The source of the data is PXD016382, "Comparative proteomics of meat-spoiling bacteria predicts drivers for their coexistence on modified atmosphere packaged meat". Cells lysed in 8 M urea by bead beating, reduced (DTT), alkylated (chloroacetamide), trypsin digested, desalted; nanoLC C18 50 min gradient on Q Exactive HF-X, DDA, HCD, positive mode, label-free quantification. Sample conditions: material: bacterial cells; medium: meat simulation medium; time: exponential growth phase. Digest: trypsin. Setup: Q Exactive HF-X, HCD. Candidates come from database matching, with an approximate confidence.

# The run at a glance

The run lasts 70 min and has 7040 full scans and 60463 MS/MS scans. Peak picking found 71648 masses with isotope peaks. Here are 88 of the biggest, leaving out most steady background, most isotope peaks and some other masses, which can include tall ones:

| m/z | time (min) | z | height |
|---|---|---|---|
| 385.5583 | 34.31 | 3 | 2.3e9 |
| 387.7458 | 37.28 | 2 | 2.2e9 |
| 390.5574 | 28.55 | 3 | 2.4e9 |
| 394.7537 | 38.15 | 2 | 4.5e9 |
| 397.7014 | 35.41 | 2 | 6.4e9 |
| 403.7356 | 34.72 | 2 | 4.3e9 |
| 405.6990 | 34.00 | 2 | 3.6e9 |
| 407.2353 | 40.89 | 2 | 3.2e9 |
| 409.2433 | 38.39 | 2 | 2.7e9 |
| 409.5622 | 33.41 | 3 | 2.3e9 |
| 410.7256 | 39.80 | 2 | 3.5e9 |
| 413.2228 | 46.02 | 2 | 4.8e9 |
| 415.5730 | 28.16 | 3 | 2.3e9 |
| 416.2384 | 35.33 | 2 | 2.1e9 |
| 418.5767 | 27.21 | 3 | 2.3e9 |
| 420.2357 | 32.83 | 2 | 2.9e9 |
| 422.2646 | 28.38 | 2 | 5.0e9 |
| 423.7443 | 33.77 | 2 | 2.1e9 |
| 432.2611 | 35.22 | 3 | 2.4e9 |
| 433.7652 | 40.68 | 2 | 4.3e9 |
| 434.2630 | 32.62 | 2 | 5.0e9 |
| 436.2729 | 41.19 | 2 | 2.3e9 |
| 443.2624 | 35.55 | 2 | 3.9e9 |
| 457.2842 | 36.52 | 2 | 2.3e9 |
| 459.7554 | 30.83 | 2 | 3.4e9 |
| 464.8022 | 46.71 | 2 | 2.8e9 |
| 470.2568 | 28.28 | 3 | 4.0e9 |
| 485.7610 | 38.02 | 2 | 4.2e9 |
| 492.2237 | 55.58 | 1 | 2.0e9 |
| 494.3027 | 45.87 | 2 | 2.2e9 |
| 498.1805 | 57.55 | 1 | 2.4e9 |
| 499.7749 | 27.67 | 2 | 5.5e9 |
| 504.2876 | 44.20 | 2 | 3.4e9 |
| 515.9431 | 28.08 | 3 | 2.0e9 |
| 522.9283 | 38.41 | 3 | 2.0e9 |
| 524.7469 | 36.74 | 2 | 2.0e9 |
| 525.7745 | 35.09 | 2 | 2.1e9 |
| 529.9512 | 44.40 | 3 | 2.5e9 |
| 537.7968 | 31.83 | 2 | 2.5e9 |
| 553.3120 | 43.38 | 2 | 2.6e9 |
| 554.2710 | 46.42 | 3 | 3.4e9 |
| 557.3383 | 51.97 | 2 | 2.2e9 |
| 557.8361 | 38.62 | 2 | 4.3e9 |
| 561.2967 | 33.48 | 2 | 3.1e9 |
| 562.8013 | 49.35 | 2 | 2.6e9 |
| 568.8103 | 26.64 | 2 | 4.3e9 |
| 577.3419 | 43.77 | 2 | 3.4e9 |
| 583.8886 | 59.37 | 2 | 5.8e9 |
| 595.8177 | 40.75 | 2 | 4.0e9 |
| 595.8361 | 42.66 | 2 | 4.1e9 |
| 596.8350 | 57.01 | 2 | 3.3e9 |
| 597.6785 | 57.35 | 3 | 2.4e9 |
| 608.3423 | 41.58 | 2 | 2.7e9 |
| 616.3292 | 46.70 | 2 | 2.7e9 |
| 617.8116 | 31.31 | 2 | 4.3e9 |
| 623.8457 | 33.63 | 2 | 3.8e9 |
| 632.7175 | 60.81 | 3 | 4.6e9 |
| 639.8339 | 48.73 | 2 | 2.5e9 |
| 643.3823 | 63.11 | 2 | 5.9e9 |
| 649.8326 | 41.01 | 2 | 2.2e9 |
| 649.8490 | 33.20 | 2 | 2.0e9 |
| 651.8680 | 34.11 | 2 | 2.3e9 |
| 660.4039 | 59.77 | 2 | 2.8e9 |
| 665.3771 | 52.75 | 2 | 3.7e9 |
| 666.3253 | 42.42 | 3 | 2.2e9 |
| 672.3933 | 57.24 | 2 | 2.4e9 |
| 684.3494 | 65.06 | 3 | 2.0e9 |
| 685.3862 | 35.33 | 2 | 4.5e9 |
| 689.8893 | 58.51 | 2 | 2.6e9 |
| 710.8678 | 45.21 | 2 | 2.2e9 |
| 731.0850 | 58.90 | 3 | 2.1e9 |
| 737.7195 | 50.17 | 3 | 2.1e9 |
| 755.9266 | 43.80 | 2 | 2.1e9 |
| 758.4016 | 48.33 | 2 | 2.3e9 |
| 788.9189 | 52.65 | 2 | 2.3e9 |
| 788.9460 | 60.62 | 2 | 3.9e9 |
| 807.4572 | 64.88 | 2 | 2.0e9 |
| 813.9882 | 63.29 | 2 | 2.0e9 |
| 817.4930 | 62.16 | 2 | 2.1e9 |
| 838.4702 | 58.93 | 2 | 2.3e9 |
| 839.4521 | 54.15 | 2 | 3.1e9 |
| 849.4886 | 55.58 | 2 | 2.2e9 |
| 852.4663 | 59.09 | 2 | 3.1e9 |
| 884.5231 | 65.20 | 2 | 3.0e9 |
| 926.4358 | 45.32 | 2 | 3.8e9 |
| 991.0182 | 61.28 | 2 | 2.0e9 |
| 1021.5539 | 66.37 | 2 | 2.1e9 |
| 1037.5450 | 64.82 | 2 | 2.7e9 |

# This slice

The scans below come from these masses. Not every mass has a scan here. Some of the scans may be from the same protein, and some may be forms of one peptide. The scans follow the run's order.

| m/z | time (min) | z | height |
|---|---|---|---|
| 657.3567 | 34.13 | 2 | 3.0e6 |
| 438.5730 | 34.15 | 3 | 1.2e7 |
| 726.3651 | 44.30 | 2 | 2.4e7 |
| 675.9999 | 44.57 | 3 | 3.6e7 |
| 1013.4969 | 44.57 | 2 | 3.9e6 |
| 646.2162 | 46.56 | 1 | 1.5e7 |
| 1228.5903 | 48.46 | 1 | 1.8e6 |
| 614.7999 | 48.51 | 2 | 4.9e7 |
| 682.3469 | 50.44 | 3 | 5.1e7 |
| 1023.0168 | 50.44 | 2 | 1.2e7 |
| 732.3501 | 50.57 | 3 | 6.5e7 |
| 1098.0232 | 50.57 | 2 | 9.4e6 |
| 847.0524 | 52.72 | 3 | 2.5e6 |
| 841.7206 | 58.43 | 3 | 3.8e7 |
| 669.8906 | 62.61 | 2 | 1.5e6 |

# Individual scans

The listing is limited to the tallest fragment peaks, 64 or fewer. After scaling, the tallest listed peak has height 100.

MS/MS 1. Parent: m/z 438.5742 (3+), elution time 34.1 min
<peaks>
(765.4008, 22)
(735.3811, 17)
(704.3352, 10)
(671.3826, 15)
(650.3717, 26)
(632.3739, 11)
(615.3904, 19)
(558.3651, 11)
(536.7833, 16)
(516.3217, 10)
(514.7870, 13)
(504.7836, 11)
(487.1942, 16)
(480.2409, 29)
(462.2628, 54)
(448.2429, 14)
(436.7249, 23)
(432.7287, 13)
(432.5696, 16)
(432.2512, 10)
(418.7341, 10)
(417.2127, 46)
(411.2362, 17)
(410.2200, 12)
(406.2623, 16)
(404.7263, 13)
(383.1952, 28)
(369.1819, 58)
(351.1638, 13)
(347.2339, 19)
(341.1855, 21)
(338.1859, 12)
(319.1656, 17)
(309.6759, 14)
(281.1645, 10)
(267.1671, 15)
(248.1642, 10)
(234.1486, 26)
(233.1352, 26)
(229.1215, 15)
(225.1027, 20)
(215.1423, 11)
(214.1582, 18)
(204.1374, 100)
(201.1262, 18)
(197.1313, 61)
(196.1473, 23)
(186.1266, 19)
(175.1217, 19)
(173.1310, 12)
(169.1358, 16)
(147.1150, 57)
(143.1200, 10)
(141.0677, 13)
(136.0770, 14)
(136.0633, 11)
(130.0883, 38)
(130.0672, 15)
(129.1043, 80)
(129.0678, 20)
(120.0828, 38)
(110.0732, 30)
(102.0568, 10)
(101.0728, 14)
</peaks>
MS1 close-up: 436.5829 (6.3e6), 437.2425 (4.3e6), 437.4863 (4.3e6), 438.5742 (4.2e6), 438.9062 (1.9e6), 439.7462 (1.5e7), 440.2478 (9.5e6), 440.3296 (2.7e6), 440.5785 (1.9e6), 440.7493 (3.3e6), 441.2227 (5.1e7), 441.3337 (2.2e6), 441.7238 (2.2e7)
Assigned peaks: 101.07: a1, 110.07: Imm-H, 129.10: y1-H2O, 130.09: y1-NH3, 147.12: y1, 186.13: y2-H2O, 204.14: y2, 214.16: a2, 281.16: b5-H2O++, 309.68: b6-H2O++, 319.17: y3, 338.19: int(LSH), 383.20: b7-H2O++, 404.73: y8-CH4SO++, 432.25: y4, 432.57: precursor-H2O+++, 432.73: b8-H2O++, 436.72: y8++, 448.24: y9-CH4SO++, 480.24: y9++, 504.78: y10-CH4SO++, 536.78: y10++, 671.38: y7-CH4SO, 735.38: y7
Likeliest peptide: QILSHGM(ox)VLDGK [99%]

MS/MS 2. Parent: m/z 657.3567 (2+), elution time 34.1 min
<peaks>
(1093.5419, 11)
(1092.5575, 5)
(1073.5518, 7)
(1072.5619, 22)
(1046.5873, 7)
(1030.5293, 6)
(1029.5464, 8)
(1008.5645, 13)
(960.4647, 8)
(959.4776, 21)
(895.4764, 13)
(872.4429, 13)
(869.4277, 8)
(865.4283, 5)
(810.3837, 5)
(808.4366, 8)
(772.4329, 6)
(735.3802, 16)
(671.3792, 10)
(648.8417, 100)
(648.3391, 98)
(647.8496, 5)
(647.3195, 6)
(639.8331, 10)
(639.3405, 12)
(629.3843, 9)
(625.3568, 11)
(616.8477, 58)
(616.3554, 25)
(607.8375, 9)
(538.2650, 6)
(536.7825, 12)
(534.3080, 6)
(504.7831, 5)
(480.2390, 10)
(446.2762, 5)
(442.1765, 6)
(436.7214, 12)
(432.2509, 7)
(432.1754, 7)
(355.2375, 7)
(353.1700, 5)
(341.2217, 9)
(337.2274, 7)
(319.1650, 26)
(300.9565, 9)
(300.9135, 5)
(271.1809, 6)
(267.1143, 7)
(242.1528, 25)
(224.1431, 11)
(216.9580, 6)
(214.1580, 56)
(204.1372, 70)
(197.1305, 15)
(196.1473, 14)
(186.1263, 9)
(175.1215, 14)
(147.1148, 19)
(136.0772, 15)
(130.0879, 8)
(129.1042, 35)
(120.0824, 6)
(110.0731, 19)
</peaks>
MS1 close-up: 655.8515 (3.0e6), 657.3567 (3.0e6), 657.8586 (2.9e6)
The same neutral mass as scan 1, in a different charge state and at about the same time. Shared peaks include that scan's y1, y2, y3, y4, y7, y8++, y9++ and y10++.
Assigned peaks: 110.07: Imm-H, 129.10: y1-H2O, 130.09: y1-NH3, 147.11: y1, 186.13: y2-H2O, 204.14: y2, 214.16: a2, 224.14: b2-H2O, 242.15: b2, 319.17: y3, 337.23: b3-H2O, 355.24: b3, 432.25: y4, 436.72: y8++, 480.24: y9++, 504.78: y10-CH4SO++, 536.78: y10++, 625.36: precursor-CH4SO++, 648.84: precursor-NH3++, 671.38: y7-CH4SO, 735.38: y7, 808.44: y8-CH4SO, 865.43: b8-NH3, 872.44: y8, 895.48: y9-CH4SO, 959.48: y9, 1008.56: y10-CH4SO, 1072.56: y10, 1092.56: b10-H2O, 1093.54: b10-NH3
Likeliest peptide: QILSHGM(ox)VLDGK [99%]

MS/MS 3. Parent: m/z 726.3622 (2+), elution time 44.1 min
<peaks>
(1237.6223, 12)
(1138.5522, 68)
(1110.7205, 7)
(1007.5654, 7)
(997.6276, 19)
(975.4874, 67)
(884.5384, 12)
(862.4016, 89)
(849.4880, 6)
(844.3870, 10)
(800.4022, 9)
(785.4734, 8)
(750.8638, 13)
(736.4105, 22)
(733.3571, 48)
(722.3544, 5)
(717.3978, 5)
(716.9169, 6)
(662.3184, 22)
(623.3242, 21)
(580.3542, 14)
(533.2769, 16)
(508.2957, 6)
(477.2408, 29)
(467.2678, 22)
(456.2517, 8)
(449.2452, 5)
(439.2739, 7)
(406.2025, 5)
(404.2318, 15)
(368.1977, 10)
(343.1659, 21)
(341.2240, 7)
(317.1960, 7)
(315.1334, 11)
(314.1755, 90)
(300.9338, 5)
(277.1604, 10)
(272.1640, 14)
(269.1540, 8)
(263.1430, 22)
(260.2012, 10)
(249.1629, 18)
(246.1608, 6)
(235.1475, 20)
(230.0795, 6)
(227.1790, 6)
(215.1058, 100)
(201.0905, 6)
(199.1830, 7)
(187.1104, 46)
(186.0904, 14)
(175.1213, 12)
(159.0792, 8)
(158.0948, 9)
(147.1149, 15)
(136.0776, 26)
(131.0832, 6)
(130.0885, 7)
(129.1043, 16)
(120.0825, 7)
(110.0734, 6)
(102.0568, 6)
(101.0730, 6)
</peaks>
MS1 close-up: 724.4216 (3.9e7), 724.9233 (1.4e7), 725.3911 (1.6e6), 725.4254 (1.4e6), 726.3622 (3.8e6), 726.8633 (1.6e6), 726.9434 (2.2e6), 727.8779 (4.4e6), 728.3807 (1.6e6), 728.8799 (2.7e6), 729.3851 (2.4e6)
Assigned peaks: 102.06: Imm-E, 131.08: int(SA-CO), 136.08: Imm-Y, 158.09: y1-NH3, 159.08: int(SA), 175.12: y1, 187.11: a2, 201.09: int(EA), 215.11: b2, 235.15: int(VY-CO), 246.16: y2, 249.16: int(YI-CO), 263.14: int(VY), 277.16: int(YI), 314.18: b3, 317.20: y3, 404.23: y4, 406.20: int(YIE), 449.25: a4, 477.24: b4, 533.28: y5, 662.32: y6, 733.36: y7, 844.39: y8-H2O, 862.40: y8, 975.49: y9, 1138.55: y10, 1237.62: y11
Likeliest peptide: DVVYIEAEESAAR [99%]
Likely co-fragmented peptide: NDLIIVAARPSVGK, 2+, precursor 726.94. Ions: 147.11: y1, 230.08: b2, 343.17: b3, 456.25: b4, 785.47: y8, 884.54: y9, 997.63: y10, 1110.72: y11

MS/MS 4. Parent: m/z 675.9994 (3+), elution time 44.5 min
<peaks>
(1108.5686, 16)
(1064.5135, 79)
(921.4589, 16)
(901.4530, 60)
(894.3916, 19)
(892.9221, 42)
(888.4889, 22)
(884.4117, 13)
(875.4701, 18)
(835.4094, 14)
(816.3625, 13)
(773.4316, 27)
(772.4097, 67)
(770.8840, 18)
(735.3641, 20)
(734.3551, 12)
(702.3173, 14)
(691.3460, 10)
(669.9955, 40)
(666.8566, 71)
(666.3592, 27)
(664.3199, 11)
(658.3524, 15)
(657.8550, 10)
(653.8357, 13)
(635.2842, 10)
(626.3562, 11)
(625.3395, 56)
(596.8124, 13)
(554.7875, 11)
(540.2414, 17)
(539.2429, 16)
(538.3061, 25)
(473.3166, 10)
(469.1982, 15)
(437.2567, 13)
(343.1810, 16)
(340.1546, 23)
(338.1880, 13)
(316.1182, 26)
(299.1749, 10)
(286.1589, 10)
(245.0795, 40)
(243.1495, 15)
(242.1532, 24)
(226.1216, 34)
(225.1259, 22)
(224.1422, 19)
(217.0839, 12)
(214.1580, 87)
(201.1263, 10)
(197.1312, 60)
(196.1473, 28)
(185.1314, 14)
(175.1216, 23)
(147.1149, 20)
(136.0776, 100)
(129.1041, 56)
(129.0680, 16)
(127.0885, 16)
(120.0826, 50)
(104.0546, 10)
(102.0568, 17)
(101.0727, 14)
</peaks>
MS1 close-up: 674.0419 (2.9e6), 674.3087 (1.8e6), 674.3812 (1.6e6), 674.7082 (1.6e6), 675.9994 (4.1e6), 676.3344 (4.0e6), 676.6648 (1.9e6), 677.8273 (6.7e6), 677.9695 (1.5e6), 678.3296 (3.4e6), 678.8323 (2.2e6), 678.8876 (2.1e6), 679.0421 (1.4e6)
Assigned peaks: 101.07: a1, 102.06: Imm-E, 120.08: Imm-F, 136.08: Imm-Y, 175.12: y1, 201.13: int(TV), 214.16: a2, 217.08: int(DE-CO), 224.14: b2-H2O, 225.13: b2-NH3, 242.15: b2, 243.15: int(NK), 245.08: int(DE), 316.12: int(DEA), 338.19: y2, 340.15: b3-NH3, 437.26: y3, 469.20: b4-NH3, 538.31: y4, 540.24: b5-NH3, 596.81: y9++, 625.34: y5, 653.84: y10++, 670.00: precursor-H2O+++, 702.32: b6-H2O, 735.36: y11++, 770.88: y12++, 772.41: y6, 816.36: b7-H2O, 835.41: y13++, 892.92: y14++, 901.45: y7, 1064.51: y8
Likeliest peptide: QIDEAYNKYEFSTVYR [99%]

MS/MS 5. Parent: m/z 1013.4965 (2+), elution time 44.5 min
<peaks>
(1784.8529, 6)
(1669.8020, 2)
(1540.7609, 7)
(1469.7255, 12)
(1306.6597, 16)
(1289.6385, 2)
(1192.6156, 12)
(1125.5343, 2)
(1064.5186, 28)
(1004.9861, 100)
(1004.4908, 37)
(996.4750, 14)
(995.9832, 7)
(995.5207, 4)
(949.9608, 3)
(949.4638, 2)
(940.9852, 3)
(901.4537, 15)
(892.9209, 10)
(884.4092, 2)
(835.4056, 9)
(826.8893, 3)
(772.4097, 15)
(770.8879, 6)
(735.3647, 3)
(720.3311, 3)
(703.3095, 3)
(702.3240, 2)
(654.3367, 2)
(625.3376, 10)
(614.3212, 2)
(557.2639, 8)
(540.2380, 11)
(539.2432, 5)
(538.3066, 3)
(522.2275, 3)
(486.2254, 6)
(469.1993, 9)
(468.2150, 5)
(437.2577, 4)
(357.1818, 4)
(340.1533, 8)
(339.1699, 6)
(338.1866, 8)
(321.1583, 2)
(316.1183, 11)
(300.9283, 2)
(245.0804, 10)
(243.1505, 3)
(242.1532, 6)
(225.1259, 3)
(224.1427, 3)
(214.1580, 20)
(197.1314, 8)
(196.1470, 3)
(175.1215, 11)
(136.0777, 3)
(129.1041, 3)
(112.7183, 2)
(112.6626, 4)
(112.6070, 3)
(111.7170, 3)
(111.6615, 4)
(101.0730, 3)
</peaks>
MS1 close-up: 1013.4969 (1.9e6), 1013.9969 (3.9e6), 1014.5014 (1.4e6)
The same neutral mass as scan 4, at another charge and at about the same time. Shared peaks include that scan's y5, y6, y7, y8, y11++, y12++, y13++ and y14++.
Assigned peaks: 101.07: a1, 136.08: Imm-Y, 175.12: y1, 214.16: a2, 224.14: b2-H2O, 225.13: b2-NH3, 242.15: b2, 243.15: int(NK), 245.08: int(DE), 316.12: int(DEA), 321.16: y2-NH3, 338.19: y2, 339.17: b3-H2O, 340.15: b3-NH3, 357.18: b3, 437.26: y3, 468.22: b4-H2O, 469.20: b4-NH3, 486.23: b4, 538.31: y4, 540.24: b5-NH3, 557.26: b5, 625.34: y5, 702.32: b6-H2O, 703.31: b6-NH3, 720.33: b6, 735.36: y11++, 770.89: y12++, 772.41: y6, 826.89: y13-NH3++, 835.41: y13++, 892.92: y14++, 901.45: y7, 949.46: y15++, 949.96: y15++ isotope, 1004.49: precursor-H2O++, 1004.99: precursor-NH3++, 1064.52: y8, 1125.53: b9, 1192.62: y9, 1289.64: y10-NH3, 1306.66: y10, 1469.73: y11, 1540.76: y12, 1669.80: y13
Likeliest peptide: QIDEAYNKYEFSTVYR [99%]

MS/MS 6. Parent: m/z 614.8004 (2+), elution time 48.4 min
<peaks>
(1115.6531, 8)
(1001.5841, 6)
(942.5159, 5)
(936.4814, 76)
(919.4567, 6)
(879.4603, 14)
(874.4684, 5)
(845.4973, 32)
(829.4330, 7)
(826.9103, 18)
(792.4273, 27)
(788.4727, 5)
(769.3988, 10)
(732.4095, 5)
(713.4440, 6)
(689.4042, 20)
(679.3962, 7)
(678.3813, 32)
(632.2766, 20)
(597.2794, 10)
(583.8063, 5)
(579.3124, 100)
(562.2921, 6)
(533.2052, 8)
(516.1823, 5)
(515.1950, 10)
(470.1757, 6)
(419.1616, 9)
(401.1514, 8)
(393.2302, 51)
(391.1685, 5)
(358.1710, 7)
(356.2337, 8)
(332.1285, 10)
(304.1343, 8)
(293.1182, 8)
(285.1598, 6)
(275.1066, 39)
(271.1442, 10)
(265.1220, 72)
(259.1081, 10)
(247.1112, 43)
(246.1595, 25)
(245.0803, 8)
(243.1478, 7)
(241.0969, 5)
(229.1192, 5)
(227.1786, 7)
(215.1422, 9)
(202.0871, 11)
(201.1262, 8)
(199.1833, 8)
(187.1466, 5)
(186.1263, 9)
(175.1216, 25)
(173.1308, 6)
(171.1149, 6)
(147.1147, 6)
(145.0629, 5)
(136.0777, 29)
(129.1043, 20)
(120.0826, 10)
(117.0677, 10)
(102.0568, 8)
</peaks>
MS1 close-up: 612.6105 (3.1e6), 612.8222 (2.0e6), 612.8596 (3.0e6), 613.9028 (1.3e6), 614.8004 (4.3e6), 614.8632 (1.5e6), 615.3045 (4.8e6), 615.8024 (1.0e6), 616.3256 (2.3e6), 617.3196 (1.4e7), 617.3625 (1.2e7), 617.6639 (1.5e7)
Assigned peaks: 102.06: a1, 117.07: int(GS-CO), 120.08: Imm-F, 136.08: Imm-Y, 145.06: int(GS), 175.12: y1, 202.09: int(SN), 241.10: int(GSN-H2O), 246.16: y2, 259.11: int(GSN), 265.12: a2, 275.11: b2-H2O, 293.12: b2, 332.13: b3-H2O, 393.23: y3, 419.16: b4-H2O, 533.21: b5-H2O, 579.31: y4, 632.28: b6-H2O, 678.38: y5, 792.43: y6, 879.46: y7, 919.46: y8-NH3, 936.48: y8
Likeliest peptide: EYGSNVWFAR [99%]
Likely co-fragmented peptide: IGGGVGVSLSNLR, 2+, precursor 614.86. Ions: 171.11: b2, 285.16: b4, 689.40: y6, 788.47: y7, 845.50: y8, 1001.58: y10

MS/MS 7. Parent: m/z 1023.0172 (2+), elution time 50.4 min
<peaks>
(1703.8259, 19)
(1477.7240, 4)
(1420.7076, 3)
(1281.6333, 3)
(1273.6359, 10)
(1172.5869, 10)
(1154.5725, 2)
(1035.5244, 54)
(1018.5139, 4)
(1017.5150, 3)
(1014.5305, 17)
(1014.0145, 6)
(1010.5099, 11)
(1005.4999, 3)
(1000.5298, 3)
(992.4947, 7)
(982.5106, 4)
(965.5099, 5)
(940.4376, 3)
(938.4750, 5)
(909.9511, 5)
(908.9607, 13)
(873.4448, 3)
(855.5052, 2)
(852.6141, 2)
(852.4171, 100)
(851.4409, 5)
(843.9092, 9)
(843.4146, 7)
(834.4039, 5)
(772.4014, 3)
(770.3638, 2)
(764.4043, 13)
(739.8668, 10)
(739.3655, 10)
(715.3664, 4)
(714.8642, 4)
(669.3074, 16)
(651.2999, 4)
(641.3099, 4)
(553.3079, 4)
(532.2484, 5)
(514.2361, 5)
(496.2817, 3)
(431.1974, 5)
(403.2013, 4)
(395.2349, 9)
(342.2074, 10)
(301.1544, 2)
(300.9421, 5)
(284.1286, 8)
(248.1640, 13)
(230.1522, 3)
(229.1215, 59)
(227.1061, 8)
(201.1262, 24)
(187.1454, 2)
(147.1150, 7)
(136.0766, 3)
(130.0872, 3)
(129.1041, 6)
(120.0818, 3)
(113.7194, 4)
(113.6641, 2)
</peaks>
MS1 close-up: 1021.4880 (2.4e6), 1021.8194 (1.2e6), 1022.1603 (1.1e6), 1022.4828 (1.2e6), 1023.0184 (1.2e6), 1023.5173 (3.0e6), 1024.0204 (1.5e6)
Assigned peaks: 120.08: Imm-F, 129.10: y1-H2O, 130.09: y1-NH3, 147.12: y1, 201.13: a2, 227.11: int(PE), 229.12: b2, 230.15: y2-H2O, 248.16: y2, 284.13: int(PEG), 342.21: b3, 395.23: y3, 431.20: int(PEGF), 496.28: y4, 532.25: int(PEGFT), 553.31: y5, 669.31: int(PEGFTH), 739.37: y14++, 739.87: y14++ isotope, 764.40: y7, 772.40: b7, 834.40: y8-NH3, 843.41: y16-H2O++, 843.91: y16-NH3++, 851.44: y8, 852.42: y16++, 873.44: b8, 908.96: y17++, 938.48: y9, 965.51: y18++, 982.51: a9, 992.49: b9-H2O, 1010.51: b9, 1014.01: precursor-H2O++, 1017.52: y10-H2O, 1035.52: y10, 1154.57: y11-H2O, 1172.59: y11, 1273.64: y12, 1281.63: b12, 1420.71: y13, 1477.72: y14, 1703.83: y16
Likeliest peptide: DLLPEGFTHPSSPNGTFTK [99%]

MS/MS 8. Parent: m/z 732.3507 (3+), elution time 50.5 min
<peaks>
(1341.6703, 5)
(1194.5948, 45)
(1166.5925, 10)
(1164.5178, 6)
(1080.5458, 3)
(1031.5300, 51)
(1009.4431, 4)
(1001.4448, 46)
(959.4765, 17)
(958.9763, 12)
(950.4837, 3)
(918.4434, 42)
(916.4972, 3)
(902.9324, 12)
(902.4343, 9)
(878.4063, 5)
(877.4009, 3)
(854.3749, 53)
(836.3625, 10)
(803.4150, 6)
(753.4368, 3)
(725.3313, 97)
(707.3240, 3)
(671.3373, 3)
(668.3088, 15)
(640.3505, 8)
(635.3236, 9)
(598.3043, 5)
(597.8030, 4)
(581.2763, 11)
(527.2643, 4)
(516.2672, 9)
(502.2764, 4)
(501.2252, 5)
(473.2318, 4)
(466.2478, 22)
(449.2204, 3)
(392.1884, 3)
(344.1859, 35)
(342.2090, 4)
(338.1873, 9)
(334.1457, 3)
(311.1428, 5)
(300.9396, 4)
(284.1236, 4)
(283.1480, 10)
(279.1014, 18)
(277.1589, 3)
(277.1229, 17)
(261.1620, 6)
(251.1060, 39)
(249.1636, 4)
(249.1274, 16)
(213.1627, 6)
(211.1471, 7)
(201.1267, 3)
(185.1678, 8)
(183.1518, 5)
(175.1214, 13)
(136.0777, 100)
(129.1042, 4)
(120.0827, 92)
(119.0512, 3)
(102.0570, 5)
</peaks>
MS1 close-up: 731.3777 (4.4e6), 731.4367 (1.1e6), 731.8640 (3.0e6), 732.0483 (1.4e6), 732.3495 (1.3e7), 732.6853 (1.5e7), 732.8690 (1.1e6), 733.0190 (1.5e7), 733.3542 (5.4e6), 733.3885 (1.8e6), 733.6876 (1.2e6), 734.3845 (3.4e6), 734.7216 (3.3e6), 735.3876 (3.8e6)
Assigned peaks: 102.06: Imm-E, 120.08: Imm-F, 136.08: Imm-Y, 175.12: y1, 201.13: int(LS), 249.13: int(FE-CO), 249.16: int(YL-CO), 251.11: a2, 277.12: int(FE), 277.16: int(YL), 279.10: b2, 283.15: int(YF-CO), 311.14: int(YF), 334.15: int(FEG), 338.19: y2, 392.19: b3, 449.22: y3-NH3, 466.25: y3, 501.23: y8++, 516.27: b9++, 581.28: y4, 597.80: b10++, 598.30: b10++ isotope, 635.32: b5, 668.31: y5, 671.34: b11++, 707.32: y6-H2O, 725.33: y6, 803.42: b7, 836.36: y7-H2O, 854.37: y7, 902.43: y15++, 902.93: y15++ isotope, 918.44: b8, 958.98: y16++, 959.48: y16++ isotope, 1001.44: y8, 1031.53: b9, 1164.52: y9, 1166.59: a10, 1194.59: b10, 1341.67: b11
Likeliest peptide: DYLSRPADLYFEGSDQYR [99%]

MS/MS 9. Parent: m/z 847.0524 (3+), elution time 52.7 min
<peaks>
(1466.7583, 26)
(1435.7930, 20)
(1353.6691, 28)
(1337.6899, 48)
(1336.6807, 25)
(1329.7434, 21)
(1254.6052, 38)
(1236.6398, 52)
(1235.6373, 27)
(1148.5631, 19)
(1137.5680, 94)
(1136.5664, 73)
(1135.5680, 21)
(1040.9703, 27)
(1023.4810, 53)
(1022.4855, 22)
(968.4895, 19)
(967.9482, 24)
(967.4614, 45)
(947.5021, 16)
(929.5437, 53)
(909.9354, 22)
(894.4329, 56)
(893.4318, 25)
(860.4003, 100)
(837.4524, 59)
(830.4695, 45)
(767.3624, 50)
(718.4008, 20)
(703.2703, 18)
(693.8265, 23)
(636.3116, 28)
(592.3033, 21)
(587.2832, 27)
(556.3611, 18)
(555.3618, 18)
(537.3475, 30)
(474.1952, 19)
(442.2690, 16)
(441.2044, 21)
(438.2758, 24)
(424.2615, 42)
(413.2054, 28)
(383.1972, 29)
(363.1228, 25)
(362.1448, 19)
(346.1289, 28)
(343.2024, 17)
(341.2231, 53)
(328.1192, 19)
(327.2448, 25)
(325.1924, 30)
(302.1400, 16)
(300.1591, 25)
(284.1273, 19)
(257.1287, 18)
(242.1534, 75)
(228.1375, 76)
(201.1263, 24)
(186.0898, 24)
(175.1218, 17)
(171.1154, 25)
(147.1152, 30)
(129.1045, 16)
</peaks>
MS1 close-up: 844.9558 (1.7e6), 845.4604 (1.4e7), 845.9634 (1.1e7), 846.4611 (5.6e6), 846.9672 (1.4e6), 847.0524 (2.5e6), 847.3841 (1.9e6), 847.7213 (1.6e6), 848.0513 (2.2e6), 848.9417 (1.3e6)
Assigned peaks: 175.12: y1, 328.12: b3-H2O, 346.13: b3, 362.14: int(M(ox)DV), 441.20: b4-H2O, 636.31: y12++, 693.83: y13++, 703.27: b6-H2O, 767.36: y14++, 860.40: y15++, 909.94: y16++, 967.46: y17++, 1040.97: y18++
Likeliest peptide: ETDIM(ox)DVWFDSGSSHEGVLNER [90%]

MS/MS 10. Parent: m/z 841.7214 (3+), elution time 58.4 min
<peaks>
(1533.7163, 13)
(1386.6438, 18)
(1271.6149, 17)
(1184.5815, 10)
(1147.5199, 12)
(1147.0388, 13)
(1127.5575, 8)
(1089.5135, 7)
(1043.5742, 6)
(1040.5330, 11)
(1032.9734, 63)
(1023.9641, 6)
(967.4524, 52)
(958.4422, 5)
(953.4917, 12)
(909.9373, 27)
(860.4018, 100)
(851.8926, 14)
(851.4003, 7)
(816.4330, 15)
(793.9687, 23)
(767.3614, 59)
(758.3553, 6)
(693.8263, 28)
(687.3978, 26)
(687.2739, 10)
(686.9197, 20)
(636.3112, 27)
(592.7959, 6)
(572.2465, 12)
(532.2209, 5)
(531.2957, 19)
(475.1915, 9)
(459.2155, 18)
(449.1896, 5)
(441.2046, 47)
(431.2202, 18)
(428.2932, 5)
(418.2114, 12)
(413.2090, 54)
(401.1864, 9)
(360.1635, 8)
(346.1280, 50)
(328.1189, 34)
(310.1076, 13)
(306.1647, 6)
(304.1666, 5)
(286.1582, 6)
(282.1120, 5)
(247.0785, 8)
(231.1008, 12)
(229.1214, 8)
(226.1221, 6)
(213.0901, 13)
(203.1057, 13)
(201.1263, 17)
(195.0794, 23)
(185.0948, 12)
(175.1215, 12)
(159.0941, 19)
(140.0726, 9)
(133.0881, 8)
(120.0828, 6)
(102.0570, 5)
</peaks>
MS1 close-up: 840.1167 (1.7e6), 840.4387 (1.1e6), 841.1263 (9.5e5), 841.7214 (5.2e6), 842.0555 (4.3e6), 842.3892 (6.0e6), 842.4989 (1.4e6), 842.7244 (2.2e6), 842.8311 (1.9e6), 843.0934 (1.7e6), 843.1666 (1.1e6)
Relative to scan 9, the neutral mass is about 15.99 Da lighter. Recurring here: that scan's b3, y1, y12++, y13++, y14++, y15++, y16++ and y17++. Shifted by that mass, divided by the ion's charge: scan 9's y18++ to 1032.97.
Assigned peaks: 102.06: a1, 120.08: Imm-F, 159.09: Imm-W, 175.12: y1, 201.13: int(DI-CO), 203.11: a2, 213.09: b2-H2O, 229.12: int(DI), 231.10: b2, 247.08: int(MD), 286.16: y2-H2O, 304.17: y2, 328.12: b3-H2O, 346.13: b3, 360.16: int(DIM), 401.19: y3-NH3, 418.21: y3, 431.22: a4, 441.20: b4-H2O, 449.19: int(WFD), 459.22: b4, 475.19: int(DIMD), 531.30: y4, 572.25: b5-H2O, 592.80: y11++, 636.31: y12++, 687.27: b6-H2O, 693.83: y13++, 758.36: y14-H2O++, 767.36: y14++, 816.43: y7, 851.40: y15-H2O++, 851.89: y15-NH3++, 860.40: y15++, 909.94: y16++, 953.49: y8, 958.44: y17-H2O++, 967.45: y17++, 1023.96: y18-H2O++, 1032.97: y18++, 1040.53: y9, 1089.51: y19++, 1127.56: y10, 1147.04: y20++, 1184.58: y11, 1271.61: y12, 1386.64: y13, 1533.72: y14
Likeliest peptide: ETDIMDVWFDSGSSHEGVLNER [99%]

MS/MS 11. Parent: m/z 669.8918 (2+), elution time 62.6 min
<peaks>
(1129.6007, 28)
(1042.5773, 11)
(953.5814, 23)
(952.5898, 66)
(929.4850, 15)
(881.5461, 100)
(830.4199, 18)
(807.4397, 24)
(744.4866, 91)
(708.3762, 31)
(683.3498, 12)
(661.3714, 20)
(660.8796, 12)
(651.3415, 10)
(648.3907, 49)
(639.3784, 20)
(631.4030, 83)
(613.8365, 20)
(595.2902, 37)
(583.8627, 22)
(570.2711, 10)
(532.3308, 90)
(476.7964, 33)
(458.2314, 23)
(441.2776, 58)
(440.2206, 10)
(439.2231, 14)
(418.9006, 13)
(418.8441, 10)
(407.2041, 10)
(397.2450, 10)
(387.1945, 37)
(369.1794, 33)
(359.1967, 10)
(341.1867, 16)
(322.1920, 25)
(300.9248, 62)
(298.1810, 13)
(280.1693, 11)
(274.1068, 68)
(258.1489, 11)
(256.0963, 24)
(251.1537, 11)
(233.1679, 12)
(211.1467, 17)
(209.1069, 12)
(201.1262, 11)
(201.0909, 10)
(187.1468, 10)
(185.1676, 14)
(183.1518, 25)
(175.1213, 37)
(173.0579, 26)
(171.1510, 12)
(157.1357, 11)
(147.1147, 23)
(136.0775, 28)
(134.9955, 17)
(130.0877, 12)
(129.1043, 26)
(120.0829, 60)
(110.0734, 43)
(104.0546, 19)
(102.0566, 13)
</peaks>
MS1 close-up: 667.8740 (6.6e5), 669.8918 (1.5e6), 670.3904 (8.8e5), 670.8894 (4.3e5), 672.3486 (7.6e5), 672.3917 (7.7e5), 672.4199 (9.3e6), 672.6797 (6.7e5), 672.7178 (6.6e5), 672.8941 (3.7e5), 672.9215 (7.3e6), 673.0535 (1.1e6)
Assigned peaks: 102.06: Imm-E, 110.07: Imm-H, 120.08: Imm-F, 173.06: b1, 175.12: y1, 183.15: int(PL-CO), 209.11: int(AH), 211.15: int(PL), 251.15: int(HL), 256.10: b2-H2O, 274.11: b2, 322.19: y2, 359.20: a3, 369.18: b3-H2O, 387.19: b3, 440.22: b4-H2O, 441.28: y7++, 458.23: b4, 476.80: y8++, 532.33: y4, 583.86: y10++, 595.29: b5, 631.40: y5, 660.88: precursor-H2O++, 661.37: precursor-NH3++, 708.38: b6, 744.49: y6, 807.44: b7, 881.55: y7, 952.59: y8
Likeliest peptide: (carb)-ETIAHLVPLFR [90%]

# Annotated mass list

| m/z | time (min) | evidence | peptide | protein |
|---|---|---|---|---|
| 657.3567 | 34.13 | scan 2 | QILSHGM(ox)VLDGK | ileS |
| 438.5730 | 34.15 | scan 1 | QILSHGM(ox)VLDGK | ileS |
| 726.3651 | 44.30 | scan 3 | DVVYIEAEESAAR | ileS |
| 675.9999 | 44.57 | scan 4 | QIDEAYNKYEFSTVYR | ileS |
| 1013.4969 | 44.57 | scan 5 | QIDEAYNKYEFSTVYR | ileS |
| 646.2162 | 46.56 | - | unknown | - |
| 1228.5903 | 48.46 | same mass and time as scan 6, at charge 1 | EYGSNVWFAR | ileS |
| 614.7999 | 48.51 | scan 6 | EYGSNVWFAR | ileS |
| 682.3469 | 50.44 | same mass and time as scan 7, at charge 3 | DLLPEGFTHPSSPNGTFTK | ileS |
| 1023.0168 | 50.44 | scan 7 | DLLPEGFTHPSSPNGTFTK | ileS |
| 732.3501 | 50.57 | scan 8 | DYLSRPADLYFEGSDQYR | ileS |
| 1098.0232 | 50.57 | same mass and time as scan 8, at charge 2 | DYLSRPADLYFEGSDQYR | ileS |
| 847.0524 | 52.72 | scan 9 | ETDIM(ox)DVWFDSGSSHEGVLNER | ileS |
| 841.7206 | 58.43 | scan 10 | ETDIMDVWFDSGSSHEGVLNER | ileS |
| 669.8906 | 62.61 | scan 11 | (carb)-ETIAHLVPLFR | ileS |

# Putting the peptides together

- Scans 1, 2, 3, 4, 5, 6, 7, 8, 9, 10 and 11: 8 peptides of Isoleucine--tRNA ligase (ileS, A0A1D2JR27). These scans cover residues 476-496, 500-558, 579-590, 689-704 and 724-736 of its 926 residues.